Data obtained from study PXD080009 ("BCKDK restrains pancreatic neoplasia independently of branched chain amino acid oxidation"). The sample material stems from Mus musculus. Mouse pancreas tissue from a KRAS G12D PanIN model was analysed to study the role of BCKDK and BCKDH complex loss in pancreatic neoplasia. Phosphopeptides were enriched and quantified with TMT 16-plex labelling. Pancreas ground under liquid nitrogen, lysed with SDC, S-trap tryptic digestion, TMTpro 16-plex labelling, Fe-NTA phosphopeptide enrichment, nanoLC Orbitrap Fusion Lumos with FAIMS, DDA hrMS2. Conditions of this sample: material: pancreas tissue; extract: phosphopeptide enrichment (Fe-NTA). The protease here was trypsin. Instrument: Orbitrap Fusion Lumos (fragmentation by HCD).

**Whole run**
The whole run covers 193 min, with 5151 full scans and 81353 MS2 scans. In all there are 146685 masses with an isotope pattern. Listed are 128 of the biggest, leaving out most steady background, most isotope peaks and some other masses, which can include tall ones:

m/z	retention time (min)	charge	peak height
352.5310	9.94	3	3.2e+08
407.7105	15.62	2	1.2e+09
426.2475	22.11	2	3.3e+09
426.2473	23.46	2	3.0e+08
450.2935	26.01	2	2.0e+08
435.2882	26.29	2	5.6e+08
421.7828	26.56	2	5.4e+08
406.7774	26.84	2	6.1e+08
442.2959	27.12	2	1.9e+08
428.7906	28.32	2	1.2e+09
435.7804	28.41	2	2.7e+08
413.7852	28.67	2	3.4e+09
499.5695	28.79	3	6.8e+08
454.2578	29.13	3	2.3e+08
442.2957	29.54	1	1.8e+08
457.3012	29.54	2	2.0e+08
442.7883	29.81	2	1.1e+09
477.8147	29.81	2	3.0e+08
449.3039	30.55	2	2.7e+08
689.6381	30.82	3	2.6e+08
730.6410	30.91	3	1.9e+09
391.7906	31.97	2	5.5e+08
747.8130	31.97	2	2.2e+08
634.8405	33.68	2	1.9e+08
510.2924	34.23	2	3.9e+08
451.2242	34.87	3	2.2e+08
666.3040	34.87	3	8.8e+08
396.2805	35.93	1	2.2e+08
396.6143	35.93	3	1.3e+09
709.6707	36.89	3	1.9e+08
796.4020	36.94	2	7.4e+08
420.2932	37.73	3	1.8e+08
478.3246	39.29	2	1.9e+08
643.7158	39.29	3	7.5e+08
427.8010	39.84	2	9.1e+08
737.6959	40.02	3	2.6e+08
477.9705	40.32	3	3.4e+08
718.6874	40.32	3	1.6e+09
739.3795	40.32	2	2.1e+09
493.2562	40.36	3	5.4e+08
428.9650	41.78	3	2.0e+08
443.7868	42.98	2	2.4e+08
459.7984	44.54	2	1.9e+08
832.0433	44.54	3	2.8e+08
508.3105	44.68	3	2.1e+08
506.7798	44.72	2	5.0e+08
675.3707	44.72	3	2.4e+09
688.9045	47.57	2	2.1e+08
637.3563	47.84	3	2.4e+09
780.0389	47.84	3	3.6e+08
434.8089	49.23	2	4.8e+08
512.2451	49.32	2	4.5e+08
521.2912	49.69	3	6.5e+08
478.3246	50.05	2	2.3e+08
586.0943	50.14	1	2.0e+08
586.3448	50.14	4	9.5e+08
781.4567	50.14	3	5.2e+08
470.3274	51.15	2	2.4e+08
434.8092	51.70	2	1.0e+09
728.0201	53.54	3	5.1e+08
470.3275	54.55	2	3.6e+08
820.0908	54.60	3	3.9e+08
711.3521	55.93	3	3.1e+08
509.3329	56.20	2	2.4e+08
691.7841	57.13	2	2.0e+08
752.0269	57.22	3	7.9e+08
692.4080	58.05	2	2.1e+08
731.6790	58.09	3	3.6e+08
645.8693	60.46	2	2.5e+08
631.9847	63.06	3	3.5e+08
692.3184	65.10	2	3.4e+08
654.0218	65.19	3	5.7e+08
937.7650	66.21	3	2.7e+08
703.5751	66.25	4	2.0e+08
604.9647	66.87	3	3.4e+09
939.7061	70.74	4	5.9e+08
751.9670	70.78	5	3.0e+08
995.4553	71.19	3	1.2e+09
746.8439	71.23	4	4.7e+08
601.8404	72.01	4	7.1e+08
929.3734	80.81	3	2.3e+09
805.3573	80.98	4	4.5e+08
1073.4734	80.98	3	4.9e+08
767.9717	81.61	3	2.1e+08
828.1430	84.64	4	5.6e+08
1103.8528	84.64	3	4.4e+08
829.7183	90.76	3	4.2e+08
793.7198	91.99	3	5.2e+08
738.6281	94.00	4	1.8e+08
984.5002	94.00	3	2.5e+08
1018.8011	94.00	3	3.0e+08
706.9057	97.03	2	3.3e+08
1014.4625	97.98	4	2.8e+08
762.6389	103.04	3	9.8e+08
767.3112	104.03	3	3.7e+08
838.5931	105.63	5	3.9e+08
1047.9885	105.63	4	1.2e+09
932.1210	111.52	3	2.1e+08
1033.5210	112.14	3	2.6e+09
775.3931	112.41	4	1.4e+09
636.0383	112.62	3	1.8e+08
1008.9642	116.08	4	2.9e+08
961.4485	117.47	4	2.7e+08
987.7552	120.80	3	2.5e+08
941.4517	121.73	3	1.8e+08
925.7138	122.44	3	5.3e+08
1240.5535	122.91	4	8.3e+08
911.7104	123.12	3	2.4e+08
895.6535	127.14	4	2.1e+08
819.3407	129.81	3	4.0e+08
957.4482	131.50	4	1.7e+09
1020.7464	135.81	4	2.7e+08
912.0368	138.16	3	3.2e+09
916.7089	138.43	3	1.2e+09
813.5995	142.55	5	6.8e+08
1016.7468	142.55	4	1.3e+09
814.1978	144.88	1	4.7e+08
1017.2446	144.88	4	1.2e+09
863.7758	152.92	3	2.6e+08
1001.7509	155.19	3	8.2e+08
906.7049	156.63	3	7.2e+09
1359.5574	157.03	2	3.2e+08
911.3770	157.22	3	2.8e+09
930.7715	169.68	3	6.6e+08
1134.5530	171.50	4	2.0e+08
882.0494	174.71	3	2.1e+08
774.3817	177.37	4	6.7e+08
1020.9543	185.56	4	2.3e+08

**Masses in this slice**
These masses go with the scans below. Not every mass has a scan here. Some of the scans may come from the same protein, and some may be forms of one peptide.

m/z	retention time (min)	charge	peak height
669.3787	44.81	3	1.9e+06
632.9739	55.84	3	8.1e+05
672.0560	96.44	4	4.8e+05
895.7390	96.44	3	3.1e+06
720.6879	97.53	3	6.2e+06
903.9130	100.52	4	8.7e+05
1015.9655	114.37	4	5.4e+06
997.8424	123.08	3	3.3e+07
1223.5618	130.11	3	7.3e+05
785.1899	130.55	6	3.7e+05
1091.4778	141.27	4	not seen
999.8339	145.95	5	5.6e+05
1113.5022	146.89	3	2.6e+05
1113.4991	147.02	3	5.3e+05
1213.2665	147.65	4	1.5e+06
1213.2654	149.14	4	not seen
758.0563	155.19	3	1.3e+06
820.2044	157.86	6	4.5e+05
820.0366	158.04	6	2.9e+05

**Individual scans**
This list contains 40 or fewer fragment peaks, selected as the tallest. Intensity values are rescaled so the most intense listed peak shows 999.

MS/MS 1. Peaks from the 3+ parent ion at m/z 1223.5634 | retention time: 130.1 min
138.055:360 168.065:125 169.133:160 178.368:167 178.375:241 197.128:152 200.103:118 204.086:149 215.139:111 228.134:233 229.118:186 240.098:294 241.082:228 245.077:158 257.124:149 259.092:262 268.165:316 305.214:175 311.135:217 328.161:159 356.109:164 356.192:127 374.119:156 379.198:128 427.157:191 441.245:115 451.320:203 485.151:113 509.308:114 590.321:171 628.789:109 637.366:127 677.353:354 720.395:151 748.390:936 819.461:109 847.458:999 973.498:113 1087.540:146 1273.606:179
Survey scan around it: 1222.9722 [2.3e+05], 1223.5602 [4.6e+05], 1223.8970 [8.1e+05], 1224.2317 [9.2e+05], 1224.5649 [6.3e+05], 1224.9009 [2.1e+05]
What it could be:
1. [+304.2071]-GNNSAVGS[+79.9663]NADLTIEEDEEEEPVALQQAQQV (0.60)
Source protein: Caveolae-associated protein 2 (Cavin2, Q63918), if the peptide is right
What each peak is: b3 590.321; b4 677.353; b5 748.390; b6 847.458; y2-H2O 228.134; y2-NH3 229.118; y3-H2O 356.192; b8-H3PO4 973.498; b9-H3PO4 1087.540; b11-H3PO4 1273.606; a5 720.395; a6 819.461; internal-PVA 268.165; internal-QQA 328.161; internal-EED-H2O 356.109; internal-EED 374.119; internal-ALQQ 441.245; internal-PVALQ 509.308; internal-PVALQQ 637.366; whole tag 305.214

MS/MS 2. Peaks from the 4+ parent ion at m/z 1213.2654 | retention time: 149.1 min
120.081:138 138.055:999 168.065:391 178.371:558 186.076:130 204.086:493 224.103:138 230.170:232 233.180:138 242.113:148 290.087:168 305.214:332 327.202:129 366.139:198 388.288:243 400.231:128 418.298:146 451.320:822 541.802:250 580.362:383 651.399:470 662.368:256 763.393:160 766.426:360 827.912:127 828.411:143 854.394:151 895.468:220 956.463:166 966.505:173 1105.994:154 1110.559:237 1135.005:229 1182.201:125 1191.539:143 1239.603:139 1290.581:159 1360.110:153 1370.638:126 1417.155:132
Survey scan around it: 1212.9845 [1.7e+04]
What it could be:
1. [+304.2071]-LEDQMQEDREEGS[+79.9663]FTEGLS[+79.9663]EAS[+79.9663]LPSGLMEGSAEDAEK[+304.2071] (0.15)
2. [+304.2071]-LEDQMQEDREEGS[+79.9663]FTEGLS[+79.9663]EASLPS[+79.9663]GLMEGSAEDAEK[+304.2071] (0.15)
3. [+304.2071]-LEDQMQEDREEGS[+79.9663]FTEGLSEAS[+79.9663]LPS[+79.9663]GLMEGSAEDAEK[+304.2071] (0.15)
4. [+304.2071]-LEDQMQEDREEGSFT[+79.9663]EGLS[+79.9663]EAS[+79.9663]LPSGLMEGSAEDAEK[+304.2071] (0.10)
The fragments leave the site open.
Source protein: Caveolae-associated protein 2 (Cavin2, Q63918), if the peptide is right
What each peak is (top candidate): y1 451.320; y2 580.362; y3 651.399; y4 766.426; y5 895.468; y6 966.505; y8 1110.559; y9 1239.603; y10 1370.638; b1 418.298; b3 662.368; b11++ 854.394; b16-H3PO4++ 1105.994; internal-PSG-H2O 224.103; internal-PSG 242.113; imm F 120.081; whole tag 305.214

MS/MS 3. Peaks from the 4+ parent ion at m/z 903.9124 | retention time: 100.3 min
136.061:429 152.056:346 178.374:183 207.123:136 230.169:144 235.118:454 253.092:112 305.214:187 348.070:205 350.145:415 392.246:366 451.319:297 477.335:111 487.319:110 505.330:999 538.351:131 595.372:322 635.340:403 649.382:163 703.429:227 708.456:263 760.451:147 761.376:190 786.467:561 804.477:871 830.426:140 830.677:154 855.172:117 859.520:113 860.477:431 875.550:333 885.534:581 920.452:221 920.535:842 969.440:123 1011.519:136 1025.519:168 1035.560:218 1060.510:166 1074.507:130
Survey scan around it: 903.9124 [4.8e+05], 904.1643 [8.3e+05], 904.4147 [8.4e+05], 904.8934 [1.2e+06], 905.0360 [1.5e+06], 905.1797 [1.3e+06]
What it could be:
1. [+304.2071]-SSGLQT[+79.9663]PEC[+57.0215]LS[+79.9663]REGS[+79.9663]PIPHDPDLGSK[+304.2071] (0.85)
Source protein: Forkhead box protein K1 (Foxk1, P42128)
What each peak is: y1 451.319; y2 538.351; y3 595.372; y4 708.456; y6 920.535; y7 1035.560; y9++ 635.340; b1 392.246; b4 649.382; b6-H3PO4 860.477; internal-PHD 350.145; whole tag 305.214

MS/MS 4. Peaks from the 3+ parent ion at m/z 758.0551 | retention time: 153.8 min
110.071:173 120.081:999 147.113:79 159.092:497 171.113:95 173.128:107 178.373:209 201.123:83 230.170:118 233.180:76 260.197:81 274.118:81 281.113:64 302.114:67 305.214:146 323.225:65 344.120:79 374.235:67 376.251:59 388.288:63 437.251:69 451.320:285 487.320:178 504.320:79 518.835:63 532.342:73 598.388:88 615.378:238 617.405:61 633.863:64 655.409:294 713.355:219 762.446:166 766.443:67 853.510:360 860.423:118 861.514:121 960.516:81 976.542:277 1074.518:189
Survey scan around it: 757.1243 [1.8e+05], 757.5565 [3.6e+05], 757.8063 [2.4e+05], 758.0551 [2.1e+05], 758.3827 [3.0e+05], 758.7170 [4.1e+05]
What it could be: no peptide assigned

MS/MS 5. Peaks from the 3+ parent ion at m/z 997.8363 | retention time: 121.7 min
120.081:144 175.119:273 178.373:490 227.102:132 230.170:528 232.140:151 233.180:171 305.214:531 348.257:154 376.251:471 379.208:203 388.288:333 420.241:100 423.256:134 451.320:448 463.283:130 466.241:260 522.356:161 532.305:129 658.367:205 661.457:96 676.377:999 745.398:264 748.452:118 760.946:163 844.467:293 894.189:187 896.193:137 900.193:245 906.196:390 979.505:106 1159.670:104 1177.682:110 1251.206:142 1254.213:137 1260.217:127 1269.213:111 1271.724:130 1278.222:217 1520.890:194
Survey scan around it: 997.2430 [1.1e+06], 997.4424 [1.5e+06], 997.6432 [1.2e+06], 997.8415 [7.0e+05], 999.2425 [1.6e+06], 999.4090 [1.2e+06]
What it could be:
1. [+304.2071]-ASSGK[+304.2071]S[+79.9663]S[+79.9663]PFK[+304.2071]VS[+79.9663]PLSFGR (0.45)
2. [+304.2071]-ASS[+79.9663]GK[+304.2071]SS[+79.9663]PFK[+304.2071]VS[+79.9663]PLSFGR (0.45)
3. [+304.2071]-ASS[+79.9663]GK[+304.2071]S[+79.9663]SPFK[+304.2071]VS[+79.9663]PLSFGR (0.05)
The fragments leave the site open.
Source protein: Caveolae-associated protein 2 (Cavin2, Q63918)
What each peak is (top candidate): y1 175.119; y2 232.140; y3 379.208; y4 466.241; y6 676.377; b1 376.251; b2 463.283; y6-H2O 658.367; y7-H3PO4 745.398; y8-H3PO4 844.467; y11-H3PO4 1520.890; y11-H3PO4++ 760.946; b3-H2O 532.305; a1 348.257; imm F 120.081; whole tag 305.214

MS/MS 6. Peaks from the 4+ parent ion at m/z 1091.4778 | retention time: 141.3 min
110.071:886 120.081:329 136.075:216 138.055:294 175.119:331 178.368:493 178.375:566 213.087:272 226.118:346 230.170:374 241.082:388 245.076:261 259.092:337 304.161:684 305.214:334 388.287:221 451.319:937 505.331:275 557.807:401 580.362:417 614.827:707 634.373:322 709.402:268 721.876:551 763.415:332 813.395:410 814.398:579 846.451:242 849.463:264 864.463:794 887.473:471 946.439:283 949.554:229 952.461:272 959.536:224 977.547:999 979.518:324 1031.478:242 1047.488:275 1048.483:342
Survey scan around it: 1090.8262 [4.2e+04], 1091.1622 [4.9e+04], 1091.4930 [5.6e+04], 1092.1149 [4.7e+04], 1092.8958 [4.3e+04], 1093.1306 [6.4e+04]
What it could be:
1. [+304.2071]-SLEETLHNVDLS[+79.9663]S[+79.9663]DDELPRDEEALEDS[+79.9663]AEEK[+304.2071] (0.70)
Source protein: Caveolae-associated protein 2 (Cavin2, Q63918), if the peptide is right
What each peak is: y1 451.319; y2 580.362; y3 709.402; b2 505.331; b3 634.373; b4 763.415; b5 864.463; b6 977.547; b7++ 557.807; b8++ 614.827; b10++ 721.876; y5-H3PO4 849.463; y14-H3PO4++ 952.461; b5-H2O 846.451; b6-H2O 959.536; a6 949.554; internal-EE-H2O 241.082; internal-DE 245.076; internal-EE 259.092; imm H 110.071; whole tag 305.214

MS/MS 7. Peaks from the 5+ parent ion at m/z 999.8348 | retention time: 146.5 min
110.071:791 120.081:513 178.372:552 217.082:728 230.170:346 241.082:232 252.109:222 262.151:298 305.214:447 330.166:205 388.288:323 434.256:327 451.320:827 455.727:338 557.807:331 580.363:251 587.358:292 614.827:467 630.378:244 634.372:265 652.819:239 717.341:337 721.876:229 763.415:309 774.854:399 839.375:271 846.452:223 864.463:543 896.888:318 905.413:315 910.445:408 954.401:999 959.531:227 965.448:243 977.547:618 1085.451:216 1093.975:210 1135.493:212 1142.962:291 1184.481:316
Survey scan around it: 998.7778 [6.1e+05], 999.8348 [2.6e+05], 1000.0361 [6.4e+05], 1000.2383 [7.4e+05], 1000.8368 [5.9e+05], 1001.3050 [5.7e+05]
What it could be:
1. [+304.2071]-SLEETLHNVDLS[+79.9663]S[+79.9663]DDELPRDEEALEDS[+79.9663]AEEK[+304.2071]MEESR (0.25)
2. [+304.2071]-SLEETLHNVDLSS[+79.9663]DDELPRDEEALEDS[+79.9663]AEEK[+304.2071]MEES[+79.9663]R (0.05)
The fragments leave the site open.
Source protein: Caveolae-associated protein 2 (Cavin2, Q63918), if the peptide is right
What each peak is (top candidate): y2 262.151; b3 634.372; b4 763.415; b5 864.463; b6 977.547; b7++ 557.807; b8++ 614.827; b10++ 721.876; y4-NH3++ 252.109; b5-H2O 846.452; b6-H2O 959.531; imm H 110.071; whole tag 305.214

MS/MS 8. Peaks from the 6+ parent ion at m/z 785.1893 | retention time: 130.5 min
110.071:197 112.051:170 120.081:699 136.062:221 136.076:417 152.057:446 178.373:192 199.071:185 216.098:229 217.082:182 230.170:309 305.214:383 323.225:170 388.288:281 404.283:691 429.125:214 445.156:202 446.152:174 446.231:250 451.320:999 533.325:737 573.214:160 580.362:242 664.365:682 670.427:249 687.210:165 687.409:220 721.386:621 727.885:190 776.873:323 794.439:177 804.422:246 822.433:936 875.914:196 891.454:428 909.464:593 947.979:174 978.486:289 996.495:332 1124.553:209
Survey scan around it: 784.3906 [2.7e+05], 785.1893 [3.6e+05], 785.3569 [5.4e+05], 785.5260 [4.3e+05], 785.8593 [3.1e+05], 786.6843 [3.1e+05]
What it could be:
1. [+304.2071]-LEDQM[+15.9949]QEDREEGSFTEGLS[+79.9663]EASLPSGLMEGSAEDAEK[+304.2071] (0.20)
2. [+304.2071]-LEDQMQEDREEGSFTEGLSEASLPSGLM[+15.9949]EGS[+79.9663]AEDAEK[+304.2071] (0.10)
3. [+304.2071]-LEDQMQEDREEGSFTEGLSEASLPS[+79.9663]GLM[+15.9949]EGSAEDAEK[+304.2071] (0.05)
4. [+304.2071]-LEDQMQEDREEGSFTEGLSEAS[+79.9663]LPSGLM[+15.9949]EGSAEDAEK[+304.2071] (0.05)
The fragments leave the site open.
Source protein: Caveolae-associated protein 2 (Cavin2, Q63918), if the peptide is right
What each peak is (top candidate): y1 451.320; y2 580.362; imm F 120.081; whole tag 305.214

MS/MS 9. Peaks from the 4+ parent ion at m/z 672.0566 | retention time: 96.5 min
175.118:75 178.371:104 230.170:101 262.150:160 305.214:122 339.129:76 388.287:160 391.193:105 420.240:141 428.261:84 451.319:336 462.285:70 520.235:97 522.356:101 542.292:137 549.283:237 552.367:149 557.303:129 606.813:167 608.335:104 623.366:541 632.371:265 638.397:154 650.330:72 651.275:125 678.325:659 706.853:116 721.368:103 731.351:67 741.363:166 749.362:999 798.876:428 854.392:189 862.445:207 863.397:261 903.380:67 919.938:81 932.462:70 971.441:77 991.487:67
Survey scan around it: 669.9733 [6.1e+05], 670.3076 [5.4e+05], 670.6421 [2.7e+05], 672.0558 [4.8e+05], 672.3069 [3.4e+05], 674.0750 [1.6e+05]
What it could be:
1. [+304.2071]-DEEALEDS[+79.9663]AEEK[+304.2071]MEESR (0.99)
Source protein: Caveolae-associated protein 2 (Cavin2, Q63918)
What each peak is: y1 175.118; y2 262.150; y3 391.193; y4 520.235; y5 651.275; y6++ 542.292; y7++ 606.813; y9++ 706.853; b1 420.240; b2 549.283; b3 678.325; b4 749.362; b5 862.445; b6 991.487; y10-H3PO4++ 741.363; y11-H3PO4++ 798.876; y12-H3PO4++ 863.397; y12-H2O++ 903.380; y13-H3PO4++ 919.938; b4-H2O 731.351; a3 650.330; a4 721.368; whole tag 305.214

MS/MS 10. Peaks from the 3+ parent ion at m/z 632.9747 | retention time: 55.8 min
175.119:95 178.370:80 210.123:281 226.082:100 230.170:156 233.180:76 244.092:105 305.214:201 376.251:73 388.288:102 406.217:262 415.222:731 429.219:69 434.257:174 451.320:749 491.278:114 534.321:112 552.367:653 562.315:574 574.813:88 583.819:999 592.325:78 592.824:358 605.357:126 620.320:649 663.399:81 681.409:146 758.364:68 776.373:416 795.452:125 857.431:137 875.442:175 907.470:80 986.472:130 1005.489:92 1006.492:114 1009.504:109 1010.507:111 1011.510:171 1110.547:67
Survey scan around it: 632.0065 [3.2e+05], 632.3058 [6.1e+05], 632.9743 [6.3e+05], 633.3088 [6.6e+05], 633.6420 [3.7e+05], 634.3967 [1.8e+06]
What it could be:
1. [+304.2071]-EGES[+79.9663]SVENETK[+304.2071] (0.60)
2. [+304.2071]-EGESS[+79.9663]VENETK[+304.2071] (0.40)
The fragments leave the site open.
Source protein: Caveolae-associated protein 2 (Cavin2, Q63918)
What each peak is (top candidate): y1 451.320; y2 552.367; y3 681.409; y4 795.452; b1 434.257; b2 491.278; b3 620.320; y3-H2O 663.399; y5-NH3 907.470; b5-H3PO4 776.373; b6-H3PO4 875.442; a3 592.325; whole tag 305.214

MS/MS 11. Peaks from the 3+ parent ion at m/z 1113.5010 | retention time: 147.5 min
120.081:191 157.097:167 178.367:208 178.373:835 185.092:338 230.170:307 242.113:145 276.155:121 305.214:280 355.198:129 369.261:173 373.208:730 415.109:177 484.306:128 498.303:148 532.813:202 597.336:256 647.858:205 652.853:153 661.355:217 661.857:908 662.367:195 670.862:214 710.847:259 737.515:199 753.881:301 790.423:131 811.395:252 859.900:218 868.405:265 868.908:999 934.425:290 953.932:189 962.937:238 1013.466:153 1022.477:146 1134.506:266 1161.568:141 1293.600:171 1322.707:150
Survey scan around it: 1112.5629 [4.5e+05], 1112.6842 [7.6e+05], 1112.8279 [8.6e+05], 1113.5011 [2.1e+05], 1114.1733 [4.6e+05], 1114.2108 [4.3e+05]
What it could be:
1. [+304.2071]-LEDQMQEDREEGS[+79.9663]FTEGLSEASLPSGL (0.25)
2. [+304.2071]-LEDQMQEDREEGSFT[+79.9663]EGLSEASLPSGL (0.15)
3. [+304.2071]-LEDQMQEDREEGSFTEGLSEAS[+79.9663]LPSGL (0.05)
4. [+304.2071]-LEDQMQEDREEGSFTEGLS[+79.9663]EASLPSGL (0.05)
The fragments leave the site open.
Source protein: Caveolae-associated protein 2 (Cavin2, Q63918), if the peptide is right
What each peak is (top candidate): y3 276.155; y4 373.208; b3 662.367; b4 790.423; b8 1293.600; y4-H2O 355.198; b17-H3PO4++ 1134.506; imm F 120.081; whole tag 305.214

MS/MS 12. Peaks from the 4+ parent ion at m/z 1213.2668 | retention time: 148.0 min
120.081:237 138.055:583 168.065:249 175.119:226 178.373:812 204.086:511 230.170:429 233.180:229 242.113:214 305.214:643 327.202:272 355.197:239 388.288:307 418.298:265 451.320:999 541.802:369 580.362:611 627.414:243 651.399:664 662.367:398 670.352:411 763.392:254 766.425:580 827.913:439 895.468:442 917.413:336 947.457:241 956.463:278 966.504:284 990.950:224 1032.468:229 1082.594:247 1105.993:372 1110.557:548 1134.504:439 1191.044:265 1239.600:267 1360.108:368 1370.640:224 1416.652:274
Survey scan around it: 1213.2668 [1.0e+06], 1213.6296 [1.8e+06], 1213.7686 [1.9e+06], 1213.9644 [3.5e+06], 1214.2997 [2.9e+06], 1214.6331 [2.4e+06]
What it could be:
1. [+304.2071]-LEDQMQEDREEGS[+79.9663]FTEGLSEAS[+79.9663]LPS[+79.9663]GLMEGSAEDAEK[+304.2071] (0.40)
2. [+304.2071]-LEDQMQEDREEGS[+79.9663]FTEGLS[+79.9663]EAS[+79.9663]LPSGLMEGSAEDAEK[+304.2071] (0.25)
3. [+304.2071]-LEDQMQEDREEGS[+79.9663]FTEGLS[+79.9663]EASLPS[+79.9663]GLMEGSAEDAEK[+304.2071] (0.20)
The fragments leave the site open.
Source protein: Caveolae-associated protein 2 (Cavin2, Q63918)
What each peak is (top candidate): y1 451.320; y2 580.362; y3 651.399; y4 766.425; y5 895.468; y6 966.504; y8 1110.557; y9 1239.600; y10 1370.640; b1 418.298; b3 662.367; b13-H3PO4++ 917.413; b14-H3PO4++ 990.950; b16-H3PO4++ 1105.993; b17-H3PO4++ 1134.504; b18-H3PO4++ 1191.044; imm F 120.081; whole tag 305.214

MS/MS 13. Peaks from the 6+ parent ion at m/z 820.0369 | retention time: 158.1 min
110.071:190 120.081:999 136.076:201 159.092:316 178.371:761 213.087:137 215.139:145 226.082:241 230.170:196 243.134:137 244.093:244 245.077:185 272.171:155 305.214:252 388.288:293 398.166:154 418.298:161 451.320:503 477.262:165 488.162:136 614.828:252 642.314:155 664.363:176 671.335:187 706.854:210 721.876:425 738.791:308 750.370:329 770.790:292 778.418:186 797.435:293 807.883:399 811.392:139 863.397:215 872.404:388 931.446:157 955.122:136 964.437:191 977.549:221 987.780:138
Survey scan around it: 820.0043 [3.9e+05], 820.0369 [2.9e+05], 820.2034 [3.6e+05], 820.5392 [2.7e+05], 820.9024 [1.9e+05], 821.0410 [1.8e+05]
What it could be:
1. [+304.2071]-SLEETLHNVDLS[+79.9663]S[+79.9663]DDELPRDEEALEDSAEEK[+304.2071]MEESR (0.30)
2. [+304.2071]-SLEETLHNVDLSS[+79.9663]DDELPRDEEALEDS[+79.9663]AEEK[+304.2071]MEESR (0.20)
3. [+304.2071]-SLEETLHNVDLS[+79.9663]SDDELPRDEEALEDS[+79.9663]AEEK[+304.2071]MEESR (0.15)
4. [+304.2071]-SLEETLHNVDLSS[+79.9663]DDELPRDEEALEDSAEEK[+304.2071]MEES[+79.9663]R (0.10)
The fragments leave the site open.
Source protein: Caveolae-associated protein 2 (Cavin2, Q63918), if the peptide is right
What each peak is (top candidate): y8++ 671.335; y9++ 706.854; y10++ 750.370; y11++ 807.883; y12++ 872.404; b6 977.549; b8++ 614.828; b9++ 664.363; b10++ 721.876; b11++ 778.418; y12-H2O++ 863.397; imm H 110.071; whole tag 305.214

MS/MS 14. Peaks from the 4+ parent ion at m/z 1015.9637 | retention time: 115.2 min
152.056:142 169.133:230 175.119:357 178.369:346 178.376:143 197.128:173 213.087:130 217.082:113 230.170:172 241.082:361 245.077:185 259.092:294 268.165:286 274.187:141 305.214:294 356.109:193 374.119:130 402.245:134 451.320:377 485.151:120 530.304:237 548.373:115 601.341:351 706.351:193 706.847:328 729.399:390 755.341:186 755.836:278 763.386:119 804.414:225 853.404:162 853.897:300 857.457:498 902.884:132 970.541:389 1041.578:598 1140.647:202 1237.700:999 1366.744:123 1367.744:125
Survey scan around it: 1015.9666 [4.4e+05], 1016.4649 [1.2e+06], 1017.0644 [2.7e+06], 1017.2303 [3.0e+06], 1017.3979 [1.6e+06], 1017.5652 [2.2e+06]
What it could be:
1. [+304.2071]-RGNNS[+79.9663]AVGS[+79.9663]NADLTIEEDEEEEPVALQQAQQVR (0.85)
Source protein: Caveolae-associated protein 2 (Cavin2, Q63918)
What each peak is: y1 175.119; y2 274.187; y3 402.245; y4 530.304; y5 601.341; y6 729.399; y7 857.457; y8 970.541; y9 1041.578; y10 1140.647; y11 1237.700; y12 1366.744; b12-H3PO4++ 755.341; b14-NH3++ 902.884; internal-PV-CO 169.133; internal-PV 197.128; internal-ED-CO 217.082; internal-EE-H2O 241.082; internal-ED 245.077; internal-EE 259.092; internal-PVA 268.165; internal-EED-H2O 356.109; internal-EED 374.119; whole tag 305.214; b12-H3PO4++ M+1 755.836; y12 M+1 1367.744

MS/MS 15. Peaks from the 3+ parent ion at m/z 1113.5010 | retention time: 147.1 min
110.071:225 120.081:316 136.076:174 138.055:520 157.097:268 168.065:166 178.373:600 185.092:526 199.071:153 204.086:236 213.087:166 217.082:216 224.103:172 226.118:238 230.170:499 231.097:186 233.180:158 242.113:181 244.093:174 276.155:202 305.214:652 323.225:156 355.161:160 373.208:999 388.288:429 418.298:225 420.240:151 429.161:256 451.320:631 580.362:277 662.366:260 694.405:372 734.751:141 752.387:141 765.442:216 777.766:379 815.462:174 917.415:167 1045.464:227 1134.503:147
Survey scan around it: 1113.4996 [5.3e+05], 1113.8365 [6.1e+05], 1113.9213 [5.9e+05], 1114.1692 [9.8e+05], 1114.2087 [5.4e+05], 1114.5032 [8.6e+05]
What it could be:
1. [+304.2071]-LEDQMQEDREEGS[+79.9663]FTEGLSEASLPSGL (0.50)
Source protein: Caveolae-associated protein 2 (Cavin2, Q63918), if the peptide is right
What each peak is: y3 276.155; y4 373.208; b1 418.298; b3 662.366; b13-H3PO4++ 917.415; b17-H3PO4++ 1134.503; internal-PSG-H2O 224.103; internal-PSG 242.113; imm F 120.081; whole tag 305.214

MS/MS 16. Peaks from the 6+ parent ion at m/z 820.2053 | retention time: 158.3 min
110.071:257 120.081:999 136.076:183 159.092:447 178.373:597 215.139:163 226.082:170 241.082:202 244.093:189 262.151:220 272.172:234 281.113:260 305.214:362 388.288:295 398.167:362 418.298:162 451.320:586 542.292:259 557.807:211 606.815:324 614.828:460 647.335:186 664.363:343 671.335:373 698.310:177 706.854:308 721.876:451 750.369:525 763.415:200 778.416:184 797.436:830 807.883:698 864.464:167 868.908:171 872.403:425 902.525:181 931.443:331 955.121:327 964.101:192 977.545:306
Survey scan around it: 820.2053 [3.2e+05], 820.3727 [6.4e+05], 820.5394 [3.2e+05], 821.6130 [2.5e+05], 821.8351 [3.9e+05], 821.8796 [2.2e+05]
What it could be:
1. [+304.2071]-SLEETLHNVDLS[+79.9663]S[+79.9663]DDELPRDEEALEDSAEEK[+304.2071]MEESR selected as M+1 (0.65)
2. [+304.2071]-SLEETLHNVDLSS[+79.9663]DDELPRDEEALEDS[+79.9663]AEEK[+304.2071]MEESR selected as M+1 (0.15)
3. [+304.2071]-SLEETLHNVDLS[+79.9663]SDDELPRDEEALEDS[+79.9663]AEEK[+304.2071]MEESR selected as M+1 (0.10)
The fragments leave the site open.
Source protein: Caveolae-associated protein 2 (Cavin2, Q63918)
What each peak is (top candidate): y2 262.151; y6++ 542.292; y7++ 606.815; y8++ 671.335; y9++ 706.854; y10++ 750.369; y11++ 807.883; y12++ 872.403; b4 763.415; b5 864.464; b6 977.545; b7++ 557.807; b8++ 614.828; b9++ 664.363; b10++ 721.876; b11++ 778.416; internal-TL 215.139; internal-PRDEEA 698.310; imm H 110.071; whole tag 305.214

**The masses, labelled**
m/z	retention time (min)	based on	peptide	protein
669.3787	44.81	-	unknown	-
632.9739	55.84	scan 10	[+304.2071]-EGES[+79.9663]SVENETK[+304.2071] (site uncertain)	Cavin2
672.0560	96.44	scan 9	[+304.2071]-DEEALEDS[+79.9663]AEEK[+304.2071]MEESR	Cavin2
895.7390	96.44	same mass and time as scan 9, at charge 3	[+304.2071]-DEEALEDS[+79.9663]AEEK[+304.2071]MEESR	Cavin2
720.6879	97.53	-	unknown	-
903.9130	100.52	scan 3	[+304.2071]-SSGLQT[+79.9663]PEC[+57.0215]LS[+79.9663]REGS[+79.9663]PIPHDPDLGSK[+304.2071]	Foxk1
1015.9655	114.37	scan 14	[+304.2071]-RGNNS[+79.9663]AVGS[+79.9663]NADLTIEEDEEEEPVALQQAQQVR	Cavin2
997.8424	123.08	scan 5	[+304.2071]-ASSGK[+304.2071]S[+79.9663]S[+79.9663]PFK[+304.2071]VS[+79.9663]PLSFGR (site uncertain)	Cavin2
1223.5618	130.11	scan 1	[+304.2071]-GNNSAVGS[+79.9663]NADLTIEEDEEEEPVALQQAQQV (uncertain)	Cavin2, if the peptide is right
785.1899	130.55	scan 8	[+304.2071]-LEDQM[+15.9949]QEDREEGSFTEGLS[+79.9663]EASLPSGLMEGSAEDAEK[+304.2071] (only a guess)	Cavin2, if the peptide is right
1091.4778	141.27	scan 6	[+304.2071]-SLEETLHNVDLS[+79.9663]S[+79.9663]DDELPRDEEALEDS[+79.9663]AEEK[+304.2071] (uncertain)	Cavin2, if the peptide is right
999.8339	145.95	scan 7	[+304.2071]-SLEETLHNVDLS[+79.9663]S[+79.9663]DDELPRDEEALEDS[+79.9663]AEEK[+304.2071]MEESR (only a guess)	Cavin2, if the peptide is right
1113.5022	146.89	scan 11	[+304.2071]-LEDQMQEDREEGS[+79.9663]FTEGLSEASLPSGL (only a guess)	Cavin2, if the peptide is right
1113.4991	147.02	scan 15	[+304.2071]-LEDQMQEDREEGS[+79.9663]FTEGLSEASLPSGL (uncertain)	Cavin2, if the peptide is right
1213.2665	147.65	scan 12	[+304.2071]-LEDQMQEDREEGS[+79.9663]FTEGLSEAS[+79.9663]LPS[+79.9663]GLMEGSAEDAEK[+304.2071] (site uncertain)	Cavin2
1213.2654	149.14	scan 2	[+304.2071]-LEDQMQEDREEGS[+79.9663]FTEGLS[+79.9663]EAS[+79.9663]LPSGLMEGSAEDAEK[+304.2071] (only a guess)	Cavin2, if the peptide is right
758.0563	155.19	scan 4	unknown	-
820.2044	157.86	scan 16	[+304.2071]-SLEETLHNVDLS[+79.9663]S[+79.9663]DDELPRDEEALEDSAEEK[+304.2071]MEESR selected as M+1 (site uncertain)	Cavin2
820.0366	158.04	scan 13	[+304.2071]-SLEETLHNVDLS[+79.9663]S[+79.9663]DDELPRDEEALEDSAEEK[+304.2071]MEESR (only a guess)	Cavin2, if the peptide is right

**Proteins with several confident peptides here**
- Scans 5, 9, 10, 12, 14 and 16: 6 peptides of Caveolae-associated protein 2 (Cavin2, Q63918). These scans cover residues 192-227, 282-299, 304-351 and 355-387 of its 418 residues. Scans 1, 2, 6, 7, 8, 11, 13 and 15 may belong here too.